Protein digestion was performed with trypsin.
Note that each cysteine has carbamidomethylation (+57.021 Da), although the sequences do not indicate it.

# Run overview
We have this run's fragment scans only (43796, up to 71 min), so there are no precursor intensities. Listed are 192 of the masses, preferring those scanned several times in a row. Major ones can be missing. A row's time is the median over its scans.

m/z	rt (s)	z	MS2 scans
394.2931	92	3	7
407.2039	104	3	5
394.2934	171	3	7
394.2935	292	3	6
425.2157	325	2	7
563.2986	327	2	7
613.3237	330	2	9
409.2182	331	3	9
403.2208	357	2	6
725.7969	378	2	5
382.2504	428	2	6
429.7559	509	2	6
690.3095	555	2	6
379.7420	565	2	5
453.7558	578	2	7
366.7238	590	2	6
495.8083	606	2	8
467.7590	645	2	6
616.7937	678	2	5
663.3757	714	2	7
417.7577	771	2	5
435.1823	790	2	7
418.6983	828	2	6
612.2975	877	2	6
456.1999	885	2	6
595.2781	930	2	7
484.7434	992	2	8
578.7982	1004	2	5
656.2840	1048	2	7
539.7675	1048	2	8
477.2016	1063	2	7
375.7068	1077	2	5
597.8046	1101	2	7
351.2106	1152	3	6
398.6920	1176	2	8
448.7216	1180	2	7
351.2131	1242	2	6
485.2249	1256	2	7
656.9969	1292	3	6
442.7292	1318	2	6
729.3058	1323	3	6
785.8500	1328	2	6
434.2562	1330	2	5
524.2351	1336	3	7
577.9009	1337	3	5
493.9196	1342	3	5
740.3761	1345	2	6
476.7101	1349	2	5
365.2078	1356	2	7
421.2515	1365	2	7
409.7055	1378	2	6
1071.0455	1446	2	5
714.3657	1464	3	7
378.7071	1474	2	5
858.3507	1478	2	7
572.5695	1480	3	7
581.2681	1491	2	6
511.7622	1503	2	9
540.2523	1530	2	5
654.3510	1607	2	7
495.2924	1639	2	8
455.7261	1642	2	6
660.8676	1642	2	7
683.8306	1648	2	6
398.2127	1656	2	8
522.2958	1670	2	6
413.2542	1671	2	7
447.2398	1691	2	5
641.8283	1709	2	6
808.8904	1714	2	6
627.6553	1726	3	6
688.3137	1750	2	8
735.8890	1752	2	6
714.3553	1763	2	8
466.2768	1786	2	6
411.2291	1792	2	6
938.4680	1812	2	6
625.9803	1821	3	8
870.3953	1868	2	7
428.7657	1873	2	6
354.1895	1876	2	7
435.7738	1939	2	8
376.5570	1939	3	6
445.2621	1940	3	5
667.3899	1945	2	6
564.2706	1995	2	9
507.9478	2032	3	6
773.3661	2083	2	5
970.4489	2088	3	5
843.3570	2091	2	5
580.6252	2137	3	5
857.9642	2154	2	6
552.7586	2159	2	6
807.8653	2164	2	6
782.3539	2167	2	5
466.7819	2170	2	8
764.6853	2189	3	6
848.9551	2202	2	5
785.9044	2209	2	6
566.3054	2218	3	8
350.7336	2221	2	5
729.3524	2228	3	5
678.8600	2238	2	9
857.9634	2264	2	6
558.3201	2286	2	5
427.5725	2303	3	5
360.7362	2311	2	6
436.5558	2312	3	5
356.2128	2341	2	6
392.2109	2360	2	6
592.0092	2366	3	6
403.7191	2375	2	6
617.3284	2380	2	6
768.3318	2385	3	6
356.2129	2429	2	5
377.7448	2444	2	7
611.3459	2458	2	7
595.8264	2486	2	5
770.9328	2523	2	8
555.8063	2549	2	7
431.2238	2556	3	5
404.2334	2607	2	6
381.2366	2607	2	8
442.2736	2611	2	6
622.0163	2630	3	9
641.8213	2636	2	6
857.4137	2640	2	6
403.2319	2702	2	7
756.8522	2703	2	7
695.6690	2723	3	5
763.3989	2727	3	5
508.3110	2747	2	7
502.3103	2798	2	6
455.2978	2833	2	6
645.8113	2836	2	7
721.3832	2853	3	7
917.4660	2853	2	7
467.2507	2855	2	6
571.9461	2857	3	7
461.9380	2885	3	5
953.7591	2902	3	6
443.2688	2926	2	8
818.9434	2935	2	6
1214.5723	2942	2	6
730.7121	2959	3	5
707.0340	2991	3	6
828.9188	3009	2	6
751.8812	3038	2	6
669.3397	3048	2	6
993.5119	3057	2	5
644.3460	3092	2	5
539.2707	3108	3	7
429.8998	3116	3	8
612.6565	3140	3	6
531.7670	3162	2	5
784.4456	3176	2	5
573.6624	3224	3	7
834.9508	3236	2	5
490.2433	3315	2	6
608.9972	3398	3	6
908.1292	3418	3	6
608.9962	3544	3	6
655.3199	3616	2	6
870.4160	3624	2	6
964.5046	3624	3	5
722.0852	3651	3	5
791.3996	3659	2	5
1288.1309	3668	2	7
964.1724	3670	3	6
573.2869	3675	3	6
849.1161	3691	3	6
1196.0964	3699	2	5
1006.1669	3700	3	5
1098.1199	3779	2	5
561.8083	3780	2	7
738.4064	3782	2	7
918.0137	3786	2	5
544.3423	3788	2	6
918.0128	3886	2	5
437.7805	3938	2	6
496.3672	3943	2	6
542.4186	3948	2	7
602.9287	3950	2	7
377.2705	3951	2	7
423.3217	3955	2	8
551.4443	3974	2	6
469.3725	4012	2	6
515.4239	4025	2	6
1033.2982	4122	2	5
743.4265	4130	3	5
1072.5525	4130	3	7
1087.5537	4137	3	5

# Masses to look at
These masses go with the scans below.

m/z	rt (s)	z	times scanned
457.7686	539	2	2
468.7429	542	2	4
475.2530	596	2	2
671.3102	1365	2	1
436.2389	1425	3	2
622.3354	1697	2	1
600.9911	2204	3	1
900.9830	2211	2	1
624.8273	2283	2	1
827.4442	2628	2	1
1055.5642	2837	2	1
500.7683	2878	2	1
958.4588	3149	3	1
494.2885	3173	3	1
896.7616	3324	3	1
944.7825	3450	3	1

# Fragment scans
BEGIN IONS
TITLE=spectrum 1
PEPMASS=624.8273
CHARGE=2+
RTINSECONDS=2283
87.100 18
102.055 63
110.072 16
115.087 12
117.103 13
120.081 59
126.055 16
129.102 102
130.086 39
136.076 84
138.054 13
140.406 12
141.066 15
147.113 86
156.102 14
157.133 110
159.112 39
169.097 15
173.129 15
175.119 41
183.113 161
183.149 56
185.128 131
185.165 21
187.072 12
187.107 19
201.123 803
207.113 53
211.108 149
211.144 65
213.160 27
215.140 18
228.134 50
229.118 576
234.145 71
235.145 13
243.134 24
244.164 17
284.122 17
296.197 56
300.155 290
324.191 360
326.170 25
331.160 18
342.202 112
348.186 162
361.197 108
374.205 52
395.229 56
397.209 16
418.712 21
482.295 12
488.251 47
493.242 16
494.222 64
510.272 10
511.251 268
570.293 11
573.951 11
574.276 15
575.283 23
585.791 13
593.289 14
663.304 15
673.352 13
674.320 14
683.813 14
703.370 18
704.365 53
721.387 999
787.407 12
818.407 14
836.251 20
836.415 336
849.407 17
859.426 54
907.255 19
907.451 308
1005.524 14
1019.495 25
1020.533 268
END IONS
Peak annotations: y1 +K (147.113); y2 +S (234.145); y3 +N (348.186); y4 +Y (511.251); y6 +PL (721.387); y6 2+ (361.197); y7 +D (836.415); y7 2+ (418.712); y8 +A (907.451); y9 +L (1020.533); b2 +EV (229.118); b3 +L (342.202); y1-H2O (129.102); y1-NH3 (130.086); y3-NH3 (331.160); y4-H2O (493.242); y4-NH3 (494.222); y6-H2O (703.370); y6-NH3 (704.365); y7-H2O (818.407); b2-H2O (211.108); b3-H2O (324.191); b4-H2O (395.229); a1 (102.055); a2 (201.123); internal LA-CO (157.133); internal PL-CO (183.149); internal LA (185.128); internal VL-CO (185.165); internal AD (187.072); internal PL (211.144); internal VL (213.160); internal ADP (284.122); internal LAD (300.155); internal DPL (326.170); internal PLY (374.205); internal LADP (397.209); internal PLYN (488.251); internal PLYNS (575.283); imm. Y (136.076)
Peptide call: EVLADPLYNSK
Match probability: 99%

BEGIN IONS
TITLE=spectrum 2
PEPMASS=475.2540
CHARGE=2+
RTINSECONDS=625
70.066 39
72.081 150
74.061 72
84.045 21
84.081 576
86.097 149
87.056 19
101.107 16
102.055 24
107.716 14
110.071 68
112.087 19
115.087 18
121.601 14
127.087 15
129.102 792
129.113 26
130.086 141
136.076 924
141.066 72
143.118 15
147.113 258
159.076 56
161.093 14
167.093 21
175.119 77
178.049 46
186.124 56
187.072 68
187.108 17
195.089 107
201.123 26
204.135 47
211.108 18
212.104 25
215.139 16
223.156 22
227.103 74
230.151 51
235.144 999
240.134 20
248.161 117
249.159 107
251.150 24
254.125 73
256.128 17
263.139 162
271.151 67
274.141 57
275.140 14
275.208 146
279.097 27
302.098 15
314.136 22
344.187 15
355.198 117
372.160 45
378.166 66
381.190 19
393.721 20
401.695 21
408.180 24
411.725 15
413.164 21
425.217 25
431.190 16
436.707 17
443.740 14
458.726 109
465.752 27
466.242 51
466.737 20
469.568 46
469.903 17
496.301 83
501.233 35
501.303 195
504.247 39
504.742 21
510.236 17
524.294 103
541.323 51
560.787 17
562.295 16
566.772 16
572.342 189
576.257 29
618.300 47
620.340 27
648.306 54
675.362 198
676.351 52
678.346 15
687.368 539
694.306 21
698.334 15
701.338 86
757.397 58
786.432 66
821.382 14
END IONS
Peak annotations: y1 +K (147.113); y2 +K (275.208); y4 +PE (501.303); y5 +A (572.342); y6 +D (687.368); y6 2+ (344.187); y7 +V (786.432); y7 2+ (393.721); b2 +YV (263.139); b3 +D (378.166); y1-H2O (129.102); y1-NH3 (130.086); b4-H2O (431.190); a2 (235.144); parent-NH3 2+ (466.737); internal DA-CO (159.076); internal DA (187.072); internal PE (227.103); internal PEK (355.198); internal DAPE (413.164); imm. P (70.066); imm. V (72.081); imm. E-H2O (84.045); imm. K-NH3 (84.081); imm. K (101.107); imm. E (102.055); imm. Y (136.076)
Peptide call: YVDAPEKK
Match probability: 99%

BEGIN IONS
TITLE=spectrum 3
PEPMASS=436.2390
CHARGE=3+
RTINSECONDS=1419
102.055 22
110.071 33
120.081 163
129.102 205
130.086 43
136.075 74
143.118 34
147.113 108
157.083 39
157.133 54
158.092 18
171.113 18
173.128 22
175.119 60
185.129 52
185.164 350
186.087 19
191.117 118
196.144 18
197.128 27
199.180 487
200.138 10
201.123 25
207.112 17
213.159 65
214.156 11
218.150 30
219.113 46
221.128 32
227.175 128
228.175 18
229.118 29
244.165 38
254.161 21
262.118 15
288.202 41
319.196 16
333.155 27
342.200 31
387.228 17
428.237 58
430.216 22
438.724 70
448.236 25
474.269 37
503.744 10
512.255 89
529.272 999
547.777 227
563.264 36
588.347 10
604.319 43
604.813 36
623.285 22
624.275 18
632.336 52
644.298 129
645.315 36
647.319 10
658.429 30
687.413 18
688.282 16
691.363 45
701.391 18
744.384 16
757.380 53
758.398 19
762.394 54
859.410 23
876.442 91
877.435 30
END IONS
Peak annotations: y1 +K (147.113); y5 (588.347); y7 +SS (762.394); y8 +N (876.442); y8 2+ (438.724); y9 2+ +F (512.255); b2 +IG (171.113); b6 (632.336); y1-H2O (129.102); y1-NH3 (130.086); y7-H2O (744.384); y8-NH3 (859.410); y8-NH3 2+ (430.216); y9-NH3 2+ (503.744); a2 (143.118); imm. F (120.081)
Peptide call: IGLFNSSADRVK
Match probability: 60%
Alternative assignments: other 40%

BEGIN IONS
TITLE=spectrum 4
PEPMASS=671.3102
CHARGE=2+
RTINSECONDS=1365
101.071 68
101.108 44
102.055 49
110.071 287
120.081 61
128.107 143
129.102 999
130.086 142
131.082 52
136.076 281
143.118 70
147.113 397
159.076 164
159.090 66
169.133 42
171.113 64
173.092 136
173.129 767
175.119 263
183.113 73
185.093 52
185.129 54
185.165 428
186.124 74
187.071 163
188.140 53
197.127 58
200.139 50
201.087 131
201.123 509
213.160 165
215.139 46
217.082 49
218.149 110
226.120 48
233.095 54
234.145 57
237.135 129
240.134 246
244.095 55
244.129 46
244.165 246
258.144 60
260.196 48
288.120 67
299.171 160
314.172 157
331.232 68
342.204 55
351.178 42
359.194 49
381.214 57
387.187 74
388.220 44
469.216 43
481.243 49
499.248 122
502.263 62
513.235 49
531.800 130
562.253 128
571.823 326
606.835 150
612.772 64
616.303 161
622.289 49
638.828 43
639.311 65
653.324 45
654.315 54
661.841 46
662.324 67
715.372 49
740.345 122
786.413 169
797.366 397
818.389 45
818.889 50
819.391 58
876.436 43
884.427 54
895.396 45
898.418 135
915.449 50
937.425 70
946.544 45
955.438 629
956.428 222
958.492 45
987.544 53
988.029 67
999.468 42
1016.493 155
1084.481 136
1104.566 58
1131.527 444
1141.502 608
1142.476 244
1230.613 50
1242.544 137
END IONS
Peak annotations: y1 +K (147.113); y2 +S (234.145); y3 +F (381.214); y6 +TEE (740.345); y7 +G (797.366); y8 +T (898.418); y9 +G (955.438); y10 +E (1084.481); y11 +G (1141.502); y12 +T (1242.544); b2 +VT (201.123); b3 +G (258.144); b4 +E (387.187); y1-H2O (129.102); y1-NH3 (130.086); y9-H2O (937.425); y9-H2O 2+ (469.216); y11-H2O 2+ (562.253); y12-H2O 2+ (612.772); b2-H2O (183.113); b3-H2O (240.134); a2 (173.129); a4 (359.194); internal GEG (244.095); internal TGE (288.120); imm. K (101.108); imm. E (102.055); imm. F (120.081)
Peptide call: VTGEGTGTEEFSK
Match probability: 99%

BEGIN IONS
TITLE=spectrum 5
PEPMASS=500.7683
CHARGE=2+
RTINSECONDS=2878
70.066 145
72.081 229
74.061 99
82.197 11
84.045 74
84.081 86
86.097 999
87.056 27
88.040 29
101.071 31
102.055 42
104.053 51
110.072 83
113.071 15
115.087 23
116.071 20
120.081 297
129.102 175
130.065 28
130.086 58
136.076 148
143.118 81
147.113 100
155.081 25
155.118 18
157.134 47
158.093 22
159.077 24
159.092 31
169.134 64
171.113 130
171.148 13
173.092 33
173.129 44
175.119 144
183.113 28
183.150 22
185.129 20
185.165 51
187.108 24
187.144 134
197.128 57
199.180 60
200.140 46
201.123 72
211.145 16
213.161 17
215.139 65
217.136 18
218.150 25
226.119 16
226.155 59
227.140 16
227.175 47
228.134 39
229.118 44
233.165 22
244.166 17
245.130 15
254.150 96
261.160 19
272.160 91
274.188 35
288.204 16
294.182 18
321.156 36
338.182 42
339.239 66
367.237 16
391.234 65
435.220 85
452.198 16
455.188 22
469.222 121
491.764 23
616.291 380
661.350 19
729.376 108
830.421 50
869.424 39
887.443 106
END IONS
Peak annotations: y1 +R (175.119); y2 +Y (338.182); y3 +M (469.222); y4 +F (616.291); y5 +L (729.376); y6 +T (830.421); y7 +G (887.443); b2 +LG (171.113); b3 +T (272.160); y1-NH3 (158.093); y2-NH3 (321.156); y3-NH3 (452.198); y7-H2O 2+ (435.220); b3-H2O (254.150); b4-H2O (367.237); a2 (143.118); a3 (244.166); parent-H2O 2+ (491.764); internal GT (159.077); internal TL-CO (187.144); internal TL-H2O (197.128); internal TL (215.139); internal LF-CO (233.165); internal LF (261.160); imm. T (74.061); imm. L/I (86.097); imm. M (104.053); imm. F (120.081); imm. Y (136.076)
Peptide call: LGTLFMYR
Match probability: 99%

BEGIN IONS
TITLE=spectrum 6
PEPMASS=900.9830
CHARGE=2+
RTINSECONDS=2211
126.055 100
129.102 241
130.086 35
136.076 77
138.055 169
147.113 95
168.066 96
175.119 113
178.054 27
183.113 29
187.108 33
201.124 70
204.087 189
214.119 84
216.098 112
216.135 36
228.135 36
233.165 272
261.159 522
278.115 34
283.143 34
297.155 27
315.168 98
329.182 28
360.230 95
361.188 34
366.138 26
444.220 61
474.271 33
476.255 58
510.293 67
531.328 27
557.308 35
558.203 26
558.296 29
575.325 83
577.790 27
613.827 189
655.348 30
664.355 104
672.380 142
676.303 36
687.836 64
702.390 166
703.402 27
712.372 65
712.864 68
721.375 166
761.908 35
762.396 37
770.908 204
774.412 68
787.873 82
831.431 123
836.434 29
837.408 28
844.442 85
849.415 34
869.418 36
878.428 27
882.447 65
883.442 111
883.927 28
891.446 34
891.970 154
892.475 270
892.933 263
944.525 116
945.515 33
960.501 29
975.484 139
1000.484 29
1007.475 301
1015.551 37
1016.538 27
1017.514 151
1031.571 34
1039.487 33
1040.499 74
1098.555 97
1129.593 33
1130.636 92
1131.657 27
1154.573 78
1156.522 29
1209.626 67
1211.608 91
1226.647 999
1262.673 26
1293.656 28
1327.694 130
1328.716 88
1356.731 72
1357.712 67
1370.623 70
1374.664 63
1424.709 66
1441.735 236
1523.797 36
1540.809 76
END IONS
Peak annotations: y1 +K (147.113); y4 +RVE (531.328); y6 +GN (702.390); y7 +E (831.431); y8 +L (944.525); y9 +A (1015.551); y10 +N (1129.593); y11 +P (1226.647); y11 2+ (613.827); y12 +T (1327.694); y12 2+ (664.355); y13 +N (1441.735); y13 2+ (721.375); y14 +V (1540.809); y14 2+ (770.908); y15 2+ +F (844.442); b2 +LF (261.159); b3 +V (360.230); b4 +N (474.271); b5 +T (575.325); b6 +P (672.380); y1-H2O (129.102); y1-NH3 (130.086); y11-NH3 (1209.626); y13-NH3 (1424.709); y13-H2O 2+ (712.372); y13-NH3 2+ (712.864); y14-NH3 (1523.797); y14-H2O 2+ (761.908); y14-NH3 2+ (762.396); b5-H2O (557.308); b5-NH3 (558.296); b6-NH3 (655.348); a2 (233.165); parent-H2O 2+ (891.970); parent-NH3 2+ (892.475); internal VN (214.119); internal NT (216.098); internal PNA (283.143); internal VNT-H2O (297.155); internal VNT (315.168); internal FVN (361.188)
Peptide call: LFVNTPNALEGNRVEK
Match probability: 99%

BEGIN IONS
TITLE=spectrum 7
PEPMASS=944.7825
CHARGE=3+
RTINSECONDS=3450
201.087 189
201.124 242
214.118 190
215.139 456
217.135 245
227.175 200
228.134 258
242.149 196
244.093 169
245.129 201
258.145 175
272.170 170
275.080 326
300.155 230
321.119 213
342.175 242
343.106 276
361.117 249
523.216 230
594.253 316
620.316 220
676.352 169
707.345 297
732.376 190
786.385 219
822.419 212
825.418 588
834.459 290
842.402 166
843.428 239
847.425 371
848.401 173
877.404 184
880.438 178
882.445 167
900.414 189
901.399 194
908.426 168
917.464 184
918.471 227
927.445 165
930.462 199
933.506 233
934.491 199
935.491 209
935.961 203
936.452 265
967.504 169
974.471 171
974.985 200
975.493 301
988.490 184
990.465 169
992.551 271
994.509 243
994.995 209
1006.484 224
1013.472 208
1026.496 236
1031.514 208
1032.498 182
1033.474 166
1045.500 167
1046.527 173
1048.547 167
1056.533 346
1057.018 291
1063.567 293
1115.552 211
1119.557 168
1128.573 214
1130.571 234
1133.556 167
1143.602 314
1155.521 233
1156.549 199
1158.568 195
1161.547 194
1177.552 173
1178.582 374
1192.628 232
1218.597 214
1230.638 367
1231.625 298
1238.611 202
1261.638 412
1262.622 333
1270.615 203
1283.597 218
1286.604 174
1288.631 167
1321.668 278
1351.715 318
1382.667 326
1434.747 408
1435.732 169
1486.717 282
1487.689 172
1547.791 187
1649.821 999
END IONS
Peak annotations: y6 (732.376); y8 +YM (1026.496); y9 +E (1155.521); y10 +Q (1283.597); y11 +V (1382.667); y14 +PAV (1649.821); y14 2+ (825.418); y16 2+ +AL (917.464); y17 2+ +D (974.985); y18 2+ +Y (1056.533); y20 2+ +PF (1178.582); b2 +EA (201.087); b3 +C (361.117); y2-H2O (258.145); b3-H2O (343.106); y17 2+ 13C (975.493)
Peptide call: EACNPFYDALPAVVQEYMDKVNEK as its M+2 isotope
Match probability: 95%

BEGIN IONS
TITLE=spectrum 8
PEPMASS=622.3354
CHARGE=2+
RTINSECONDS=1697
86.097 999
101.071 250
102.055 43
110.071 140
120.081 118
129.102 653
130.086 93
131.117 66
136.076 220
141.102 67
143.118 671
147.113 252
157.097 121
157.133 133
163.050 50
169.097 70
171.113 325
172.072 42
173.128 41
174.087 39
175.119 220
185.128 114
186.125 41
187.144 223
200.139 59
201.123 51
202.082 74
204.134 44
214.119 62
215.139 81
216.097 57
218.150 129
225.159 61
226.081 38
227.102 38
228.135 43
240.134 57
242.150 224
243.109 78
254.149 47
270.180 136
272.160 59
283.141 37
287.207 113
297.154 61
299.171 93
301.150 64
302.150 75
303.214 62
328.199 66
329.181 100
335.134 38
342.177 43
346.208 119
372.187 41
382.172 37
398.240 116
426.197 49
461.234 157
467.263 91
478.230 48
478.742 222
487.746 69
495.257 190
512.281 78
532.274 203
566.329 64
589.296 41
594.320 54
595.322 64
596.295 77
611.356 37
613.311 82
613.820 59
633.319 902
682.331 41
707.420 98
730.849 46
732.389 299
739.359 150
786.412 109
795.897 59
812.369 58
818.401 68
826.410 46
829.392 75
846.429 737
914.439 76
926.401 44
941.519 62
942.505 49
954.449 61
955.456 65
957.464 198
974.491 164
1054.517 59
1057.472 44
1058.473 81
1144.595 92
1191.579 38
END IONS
Peak annotations: y1 +K (147.113); y2 +A (218.150); y3 +Q (346.208); y4 +D (461.234); y5 +A (532.274); y6 +T (633.319); y7 +V (732.389); y8 +N (846.429); y9 +Q (974.491); y9 2+ (487.746); y11 +GL (1144.595); b2 +VG (157.097); b3 +L (270.180); b4 +Q (398.240); b5 +N (512.281); b6 +V (611.356); y1-NH3 (130.086); y2-H2O (200.139); y2-NH3 (201.123); y3-H2O (328.199); y3-NH3 (329.181); y9-NH3 (957.464); y9-H2O 2+ (478.742); b5-NH3 (495.257); b6-NH3 (594.320); a2 (129.102); parent-NH3 2+ (613.820); internal GL-CO (143.118); internal GL (171.113); internal NV-CO (186.125); internal NV (214.119); internal LQ (242.150); internal QN (243.109); internal VTA-H2O (254.149); internal VTA (272.160); internal GLQ (299.171); internal QNV (342.177); imm. L/I (86.097); imm. Q (101.071)
Peptide call: VGLQNVTADQAK
Match probability: 99%

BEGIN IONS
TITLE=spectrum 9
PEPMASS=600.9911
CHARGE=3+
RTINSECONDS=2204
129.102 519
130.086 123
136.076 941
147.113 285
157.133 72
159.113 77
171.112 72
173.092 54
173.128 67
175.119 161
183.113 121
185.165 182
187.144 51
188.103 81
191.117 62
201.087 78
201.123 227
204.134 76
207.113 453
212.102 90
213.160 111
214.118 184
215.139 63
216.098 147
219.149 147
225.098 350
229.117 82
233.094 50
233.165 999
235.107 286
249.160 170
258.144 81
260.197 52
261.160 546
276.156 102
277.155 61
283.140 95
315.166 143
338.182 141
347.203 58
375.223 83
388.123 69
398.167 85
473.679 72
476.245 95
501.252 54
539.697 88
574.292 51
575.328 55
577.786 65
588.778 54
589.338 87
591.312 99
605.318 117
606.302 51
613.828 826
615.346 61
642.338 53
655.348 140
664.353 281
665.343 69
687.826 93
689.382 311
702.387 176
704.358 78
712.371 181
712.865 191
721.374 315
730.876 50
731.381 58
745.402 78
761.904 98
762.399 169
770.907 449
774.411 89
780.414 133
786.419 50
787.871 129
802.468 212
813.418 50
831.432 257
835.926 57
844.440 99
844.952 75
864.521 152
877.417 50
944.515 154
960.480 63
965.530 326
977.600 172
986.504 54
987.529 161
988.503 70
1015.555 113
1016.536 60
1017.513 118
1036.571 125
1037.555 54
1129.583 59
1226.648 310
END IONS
The same neutral mass as scan 6, in a different charge state and at about the same time. Recurring here: that scan's y9, y10, y11, y11 2+, y12 2+, y13 2+, y14 2+ and y15 2+.
Peak annotations: y1 +K (147.113); y2 +E (276.156); y3 +V (375.223); y6 +GNR (702.387); y7 +E (831.432); y8 +L (944.515); y9 +A (1015.555); y10 +N (1129.583); y11 +P (1226.648); y11 2+ (613.828); y12 2+ +T (664.353); y13 2+ +N (721.374); y14 2+ +V (770.907); y15 2+ +F (844.440); b2 +LF (261.160); b7 (786.419); y1-H2O (129.102); y1-NH3 (130.086); y2-H2O (258.144); y7-H2O (813.418); y11-NH3 2+ (605.318); y13-H2O 2+ (712.371); y13-NH3 2+ (712.865); y14-H2O 2+ (761.904); y14-NH3 2+ (762.399); y15-NH3 2+ (835.926); b6-NH3 (655.348); a2 (233.165); internal NT-CO (188.103); internal VE-CO (201.123); internal PN (212.102); internal VN (214.118); internal NT (216.098); internal VE (229.117); internal PNA (283.140); internal VNT (315.166)
Peptide call: LFVNTPNALEGNRVEK
Match probability: 99%

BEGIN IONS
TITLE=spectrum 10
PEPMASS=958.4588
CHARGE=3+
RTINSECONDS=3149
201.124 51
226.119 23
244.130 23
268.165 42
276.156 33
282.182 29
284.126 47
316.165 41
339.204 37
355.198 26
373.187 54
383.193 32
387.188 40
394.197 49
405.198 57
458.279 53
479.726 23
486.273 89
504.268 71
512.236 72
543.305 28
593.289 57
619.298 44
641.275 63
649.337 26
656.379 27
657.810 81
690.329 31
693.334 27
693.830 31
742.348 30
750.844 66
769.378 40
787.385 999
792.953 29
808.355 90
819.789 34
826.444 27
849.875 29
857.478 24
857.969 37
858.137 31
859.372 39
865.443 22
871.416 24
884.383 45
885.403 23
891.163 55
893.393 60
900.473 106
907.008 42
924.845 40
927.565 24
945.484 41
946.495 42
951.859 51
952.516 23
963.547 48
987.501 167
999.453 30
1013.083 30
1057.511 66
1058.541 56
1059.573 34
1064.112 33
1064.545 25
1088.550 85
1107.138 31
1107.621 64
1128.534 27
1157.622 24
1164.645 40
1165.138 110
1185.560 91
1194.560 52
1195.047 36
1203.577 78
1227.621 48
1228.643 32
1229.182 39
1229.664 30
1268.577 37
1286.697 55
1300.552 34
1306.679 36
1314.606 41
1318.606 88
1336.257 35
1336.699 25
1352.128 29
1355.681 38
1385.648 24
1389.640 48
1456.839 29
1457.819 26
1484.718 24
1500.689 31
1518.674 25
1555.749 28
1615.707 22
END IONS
Peak annotations: y2 +EK (276.156); y3 +E (405.198); y4 +V (504.268); y5 +D (619.298); y6 +A (690.329); y7 +P (787.385); y7 2+ (394.197); y8 +I (900.473); y9 +S (987.501); y10 +T (1088.550); y11 +D (1203.577); y12 +D (1318.606); y13 +A (1389.640); y14 +E (1518.674); y18 2+ (999.453); y22 2+ (1194.560); y25 2+ +PAF (1352.128); b3 +GLP (268.165); b4 +A (339.204); b5 +F (486.273); b7 +GI (656.379); b12 (1227.621); b13 +Q (1355.681); b14 +E (1484.718); b15 +A (1555.749); b23 2+ (1185.560); y3-H2O (387.188); y7-H2O (769.378); y11-H2O 2+ (593.289); y14-H2O (1500.689); y14-H2O 2+ (750.844); a5 (458.279); internal SI (201.124); internal LPA (282.182); internal PAD (284.126); internal PAF (316.165); internal PAFG (373.187); internal PADV (383.193); internal PADVE (512.236); internal PADVEE (641.275); internal PAFGIY (649.337)
Peptide call: GLPAFGIYGHDVQEADDTSIPADVEEK
Match probability: 99%

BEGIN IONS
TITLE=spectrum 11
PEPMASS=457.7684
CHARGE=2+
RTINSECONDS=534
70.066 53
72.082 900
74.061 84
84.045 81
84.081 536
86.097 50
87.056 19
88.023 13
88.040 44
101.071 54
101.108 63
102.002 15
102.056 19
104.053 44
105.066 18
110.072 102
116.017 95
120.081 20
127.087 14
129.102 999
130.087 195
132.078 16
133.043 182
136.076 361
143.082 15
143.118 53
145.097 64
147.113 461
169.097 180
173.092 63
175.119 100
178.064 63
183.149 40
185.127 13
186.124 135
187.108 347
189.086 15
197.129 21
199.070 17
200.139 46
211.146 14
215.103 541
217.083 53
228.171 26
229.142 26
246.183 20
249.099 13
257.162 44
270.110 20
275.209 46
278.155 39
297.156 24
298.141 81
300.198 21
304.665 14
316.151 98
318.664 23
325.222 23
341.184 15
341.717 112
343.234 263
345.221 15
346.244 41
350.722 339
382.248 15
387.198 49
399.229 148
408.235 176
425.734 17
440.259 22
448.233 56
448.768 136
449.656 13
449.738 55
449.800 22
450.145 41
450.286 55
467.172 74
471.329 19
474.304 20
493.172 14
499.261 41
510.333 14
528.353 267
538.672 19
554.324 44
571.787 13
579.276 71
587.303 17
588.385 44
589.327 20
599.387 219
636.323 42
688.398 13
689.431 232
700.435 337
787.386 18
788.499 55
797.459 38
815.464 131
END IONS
Peak annotations: y1 +K (147.113); y2 +V (246.183); y3 +P (343.234); y4 +K (471.329); y5 +G (528.353); y6 +A (599.387); y6 2+ (300.198); y7 +T (700.435); y7 2+ (350.722); y8 +D (815.464); y8 2+ (408.235); b2 +VD (215.103); b3 +T (316.151); y1-H2O (129.102); y1-NH3 (130.087); y2-H2O (228.171); y3-H2O (325.222); y7-H2O 2+ (341.717); y8-H2O (797.459); y8-H2O 2+ (399.229); b3-H2O (298.141); a2 (187.108); parent-H2O 2+ (448.768); internal TA-CO (145.097); internal TA (173.092); internal GK (186.124); internal DT-CO (189.086); internal PV (197.129); internal DT-H2O (199.070); internal DT (217.083); internal AGK (257.162); internal GKPV (382.248); imm. P (70.066); imm. V (72.082); imm. T (74.061); imm. K-NH3 (84.081); imm. D (88.040); imm. K (101.108)
Peptide call: VDTAGKPVK
Match probability: 99%

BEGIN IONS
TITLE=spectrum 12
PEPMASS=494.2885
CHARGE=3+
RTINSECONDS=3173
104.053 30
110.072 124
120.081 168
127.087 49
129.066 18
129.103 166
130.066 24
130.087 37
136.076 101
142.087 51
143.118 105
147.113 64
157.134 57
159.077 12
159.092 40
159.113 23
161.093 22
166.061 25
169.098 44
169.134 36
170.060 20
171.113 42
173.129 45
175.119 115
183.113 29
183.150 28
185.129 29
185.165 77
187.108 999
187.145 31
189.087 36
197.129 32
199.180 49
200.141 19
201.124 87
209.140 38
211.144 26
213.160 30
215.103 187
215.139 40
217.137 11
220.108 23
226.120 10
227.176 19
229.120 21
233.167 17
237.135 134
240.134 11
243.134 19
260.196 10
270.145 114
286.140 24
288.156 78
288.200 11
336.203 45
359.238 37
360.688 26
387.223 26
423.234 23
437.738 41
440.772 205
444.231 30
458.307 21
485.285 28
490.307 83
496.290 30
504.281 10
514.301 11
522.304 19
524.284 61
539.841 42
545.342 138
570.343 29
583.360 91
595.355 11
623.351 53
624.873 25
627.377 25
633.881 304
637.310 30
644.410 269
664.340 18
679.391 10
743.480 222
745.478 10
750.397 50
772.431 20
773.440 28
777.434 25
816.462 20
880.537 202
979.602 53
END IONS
Peak annotations: y1 +R (175.119); y2 +I (288.200); y3 +A (359.238); y4 +V (458.307); y5 +S (545.342); y6 +V (644.410); y7 +V (743.480); y8 +H (880.537); y8 2+ (440.772); y9 +V (979.602); y9 2+ (490.307); y10 2+ +V (539.841); y11 2+ +S (583.360); y12 2+ +T (633.881); b2 +DV (215.103); y6-NH3 (627.377); y12-H2O 2+ (624.873); b7-H2O 2+ (360.688); a2 (187.108); a3 (288.156); internal VA-CO (143.118); internal AI-CO (157.134); internal TS-CO (161.093); internal VA (171.113); internal VT-CO (173.129); internal VT-H2O (183.113); internal AI (185.129); internal TS (189.087); internal VT (201.124); internal VH-CO (209.140); internal VH (237.135); internal VVH (336.203); internal VTSV (387.223); internal SVVH (423.234); imm. H (110.072)
Peptide call: DVTSVVHVVSVAIR
Match probability: 99%

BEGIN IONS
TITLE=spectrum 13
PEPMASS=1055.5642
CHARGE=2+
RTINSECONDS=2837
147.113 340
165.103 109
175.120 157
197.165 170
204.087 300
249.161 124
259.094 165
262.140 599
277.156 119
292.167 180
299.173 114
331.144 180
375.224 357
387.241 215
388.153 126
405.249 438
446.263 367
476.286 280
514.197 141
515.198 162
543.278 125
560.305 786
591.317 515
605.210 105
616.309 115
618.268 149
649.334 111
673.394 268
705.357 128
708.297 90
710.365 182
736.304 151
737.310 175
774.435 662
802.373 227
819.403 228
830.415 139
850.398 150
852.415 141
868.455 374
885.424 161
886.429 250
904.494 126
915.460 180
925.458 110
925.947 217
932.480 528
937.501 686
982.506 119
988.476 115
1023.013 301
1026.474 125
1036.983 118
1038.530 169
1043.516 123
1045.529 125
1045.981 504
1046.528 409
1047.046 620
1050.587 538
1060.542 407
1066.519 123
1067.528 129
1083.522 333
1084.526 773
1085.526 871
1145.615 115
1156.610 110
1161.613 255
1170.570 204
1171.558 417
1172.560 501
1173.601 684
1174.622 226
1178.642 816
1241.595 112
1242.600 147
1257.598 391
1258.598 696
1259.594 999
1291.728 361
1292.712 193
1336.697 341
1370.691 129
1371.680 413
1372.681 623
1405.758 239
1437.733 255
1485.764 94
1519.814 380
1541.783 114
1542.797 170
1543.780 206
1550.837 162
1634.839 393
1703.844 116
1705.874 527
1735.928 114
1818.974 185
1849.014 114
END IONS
Peak annotations: y1 +K (147.113); y2 +D (262.140); y3 +I (375.224); y4 +A (446.263); y5 +N (560.305); y6 +I (673.394); y7 +T (774.435); y8 +Y (937.501); y9 +L (1050.587); y10 +Q (1178.642); y11 +I (1291.728); y12 +N (1405.758); y13 +N (1519.814); y14 +D (1634.839); y15 +A (1705.874); y16 +I (1818.974); b2 +KY (292.167); b3 +I (405.249); b4 +A (476.286); b5 +D (591.317); b6 +N (705.357); b7 +N (819.403); b8 +I (932.480); b9 +Q (1060.542); b11 +LY (1336.697); b12 +T (1437.733); b13 +I (1550.837); b15 +NA (1735.928); b15 2+ (868.455); b16 +I (1849.014); b17 2+ +D (982.506); y5-NH3 (543.278); y10-NH3 (1161.613); b3-H2O (387.241); b7-NH3 (802.373); b8-NH3 (915.460); b9-NH3 (1043.516); b10-NH3 (1156.610); b12-H2O 2+ (710.365); a8 (904.494); parent-NH3 2+ (1047.046); internal YI-CO (249.161); internal YI (277.156); internal INA (299.173)
Peptide call: KYIADNNIQLYTINAIDK
Match probability: 99%

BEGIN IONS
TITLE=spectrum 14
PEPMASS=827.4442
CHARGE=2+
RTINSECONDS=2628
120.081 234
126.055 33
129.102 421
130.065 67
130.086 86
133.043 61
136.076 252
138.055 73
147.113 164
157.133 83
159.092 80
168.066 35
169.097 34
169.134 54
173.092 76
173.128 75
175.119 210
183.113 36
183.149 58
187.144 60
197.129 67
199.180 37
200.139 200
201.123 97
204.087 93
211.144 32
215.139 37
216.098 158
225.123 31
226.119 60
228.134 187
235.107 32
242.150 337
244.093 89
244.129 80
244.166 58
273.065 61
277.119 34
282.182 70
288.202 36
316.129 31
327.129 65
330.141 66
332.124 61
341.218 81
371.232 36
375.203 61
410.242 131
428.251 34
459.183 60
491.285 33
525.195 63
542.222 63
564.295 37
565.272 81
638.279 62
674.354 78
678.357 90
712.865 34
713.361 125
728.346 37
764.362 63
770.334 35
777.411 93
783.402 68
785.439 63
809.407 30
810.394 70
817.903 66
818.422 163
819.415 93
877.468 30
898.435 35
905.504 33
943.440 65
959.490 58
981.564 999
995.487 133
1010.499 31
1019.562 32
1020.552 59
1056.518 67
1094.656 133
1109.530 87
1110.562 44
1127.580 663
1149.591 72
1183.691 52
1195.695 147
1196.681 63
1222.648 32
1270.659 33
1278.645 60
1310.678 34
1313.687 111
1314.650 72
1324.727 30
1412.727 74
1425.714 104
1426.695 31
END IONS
Peak annotations: y1 +R (175.119); y2 +I (288.202); y6 (674.354); y9 +GID (959.490); y11 +PA (1127.580); y11 2+ (564.295); y13 +SV (1313.687); b2 +IQ (242.150); b3 +V (341.218); b4 +S (428.251); y11-NH3 (1110.562); b2-NH3 (225.123); b4-H2O (410.242); internal PAG (226.119)
Peptide call: IQVSVPAGIDNGQSIR
Match probability: 90%

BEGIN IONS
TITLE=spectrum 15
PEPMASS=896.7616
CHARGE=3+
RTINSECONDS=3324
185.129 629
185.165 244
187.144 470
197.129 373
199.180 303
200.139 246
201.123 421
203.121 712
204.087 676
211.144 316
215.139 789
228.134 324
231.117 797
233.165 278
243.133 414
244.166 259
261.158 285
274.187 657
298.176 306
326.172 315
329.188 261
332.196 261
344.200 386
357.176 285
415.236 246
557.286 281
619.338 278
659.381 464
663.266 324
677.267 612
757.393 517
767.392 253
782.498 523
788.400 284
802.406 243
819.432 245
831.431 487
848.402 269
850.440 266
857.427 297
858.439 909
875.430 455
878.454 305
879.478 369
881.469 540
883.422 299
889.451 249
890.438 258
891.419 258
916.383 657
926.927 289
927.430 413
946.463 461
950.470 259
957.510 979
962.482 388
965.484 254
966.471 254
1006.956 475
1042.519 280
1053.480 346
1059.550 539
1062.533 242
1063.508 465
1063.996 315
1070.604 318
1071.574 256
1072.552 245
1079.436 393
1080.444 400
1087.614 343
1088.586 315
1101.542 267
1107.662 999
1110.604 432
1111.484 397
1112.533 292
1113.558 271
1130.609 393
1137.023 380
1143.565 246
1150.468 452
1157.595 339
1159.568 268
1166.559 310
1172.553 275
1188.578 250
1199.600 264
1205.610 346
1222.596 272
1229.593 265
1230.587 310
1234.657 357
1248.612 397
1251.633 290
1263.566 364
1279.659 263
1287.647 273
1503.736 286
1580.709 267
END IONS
Peak annotations: y2 +VR (274.187); y7 (831.431); y8 +D (946.463); y9 +L (1059.550); y11 +EV (1287.647); y15 2+ (883.422); y16 2+ +S (926.927); y17 2+ +C (1006.956); y18 2+ +L (1063.508); y19 2+ +F (1137.023); y20 2+ +A (1172.553); b2 +MV (231.117); b3 +L (344.200); b4 +A (415.236); y9-NH3 (1042.519); a2 (203.121); parent-H2O 3+ (890.438); y16 2+ 13C (927.430)
Peptide call: MVLAFLCSAYDEEVLDAEKNDVR as its M+1 isotope
Match probability: 99%

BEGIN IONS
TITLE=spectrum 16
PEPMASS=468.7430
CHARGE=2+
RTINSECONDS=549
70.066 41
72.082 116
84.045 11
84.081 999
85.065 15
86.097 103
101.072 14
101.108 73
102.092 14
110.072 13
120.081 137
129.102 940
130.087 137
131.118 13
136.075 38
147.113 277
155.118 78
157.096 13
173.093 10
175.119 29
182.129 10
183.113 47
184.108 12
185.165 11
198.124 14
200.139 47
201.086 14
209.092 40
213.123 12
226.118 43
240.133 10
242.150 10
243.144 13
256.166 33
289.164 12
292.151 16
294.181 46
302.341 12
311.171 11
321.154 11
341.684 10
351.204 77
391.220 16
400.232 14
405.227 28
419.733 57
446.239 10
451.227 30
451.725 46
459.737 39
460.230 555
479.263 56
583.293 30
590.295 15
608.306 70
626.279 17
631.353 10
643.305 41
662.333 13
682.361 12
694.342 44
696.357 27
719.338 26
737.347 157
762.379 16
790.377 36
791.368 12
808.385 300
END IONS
Peak annotations: y1 +K (147.113); y2 +F (294.181); y3 +G (351.204); y4 +Q (479.263); y4 2+ (240.133); y5 +E (608.306); y6 +E (737.347); y7 +A (808.385); b2 +KA (200.139); b6 (643.305); b7 +F (790.377); y1-H2O (129.102); y1-NH3 (130.087); y5-H2O (590.295); y6-H2O (719.338); b2-H2O (182.129); b2-NH3 (183.113); b3-H2O (311.171); b6-NH3 (626.279); a1 (101.108); a7 (762.379); parent-H2O 2+ (459.737); parent-NH3 2+ (460.230); internal AE-CO (173.093); internal AE (201.086); imm. E-H2O (84.045); imm. K-NH3 (84.081); imm. Q (101.072); imm. F (120.081)
Peptide call: KAEEQGFK
Match probability: 99%

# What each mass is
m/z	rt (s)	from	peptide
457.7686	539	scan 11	VDTAGKPVK
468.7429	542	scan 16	KAEEQGFK
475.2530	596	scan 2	YVDAPEKK
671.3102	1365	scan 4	VTGEGTGTEEFSK
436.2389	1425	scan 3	IGLFNSSADRVK (uncertain)
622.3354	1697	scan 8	VGLQNVTADQAK
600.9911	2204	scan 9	LFVNTPNALEGNRVEK
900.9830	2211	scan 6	LFVNTPNALEGNRVEK
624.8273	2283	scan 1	EVLADPLYNSK
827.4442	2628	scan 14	IQVSVPAGIDNGQSIR
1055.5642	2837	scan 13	KYIADNNIQLYTINAIDK
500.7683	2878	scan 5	LGTLFMYR
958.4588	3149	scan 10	GLPAFGIYGHDVQEADDTSIPADVEEK
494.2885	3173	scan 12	DVTSVVHVVSVAIR
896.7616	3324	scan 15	MVLAFLCSAYDEEVLDAEKNDVR as its M+1 isotope
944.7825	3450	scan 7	EACNPFYDALPAVVQEYMDKVNEK as its M+2 isotope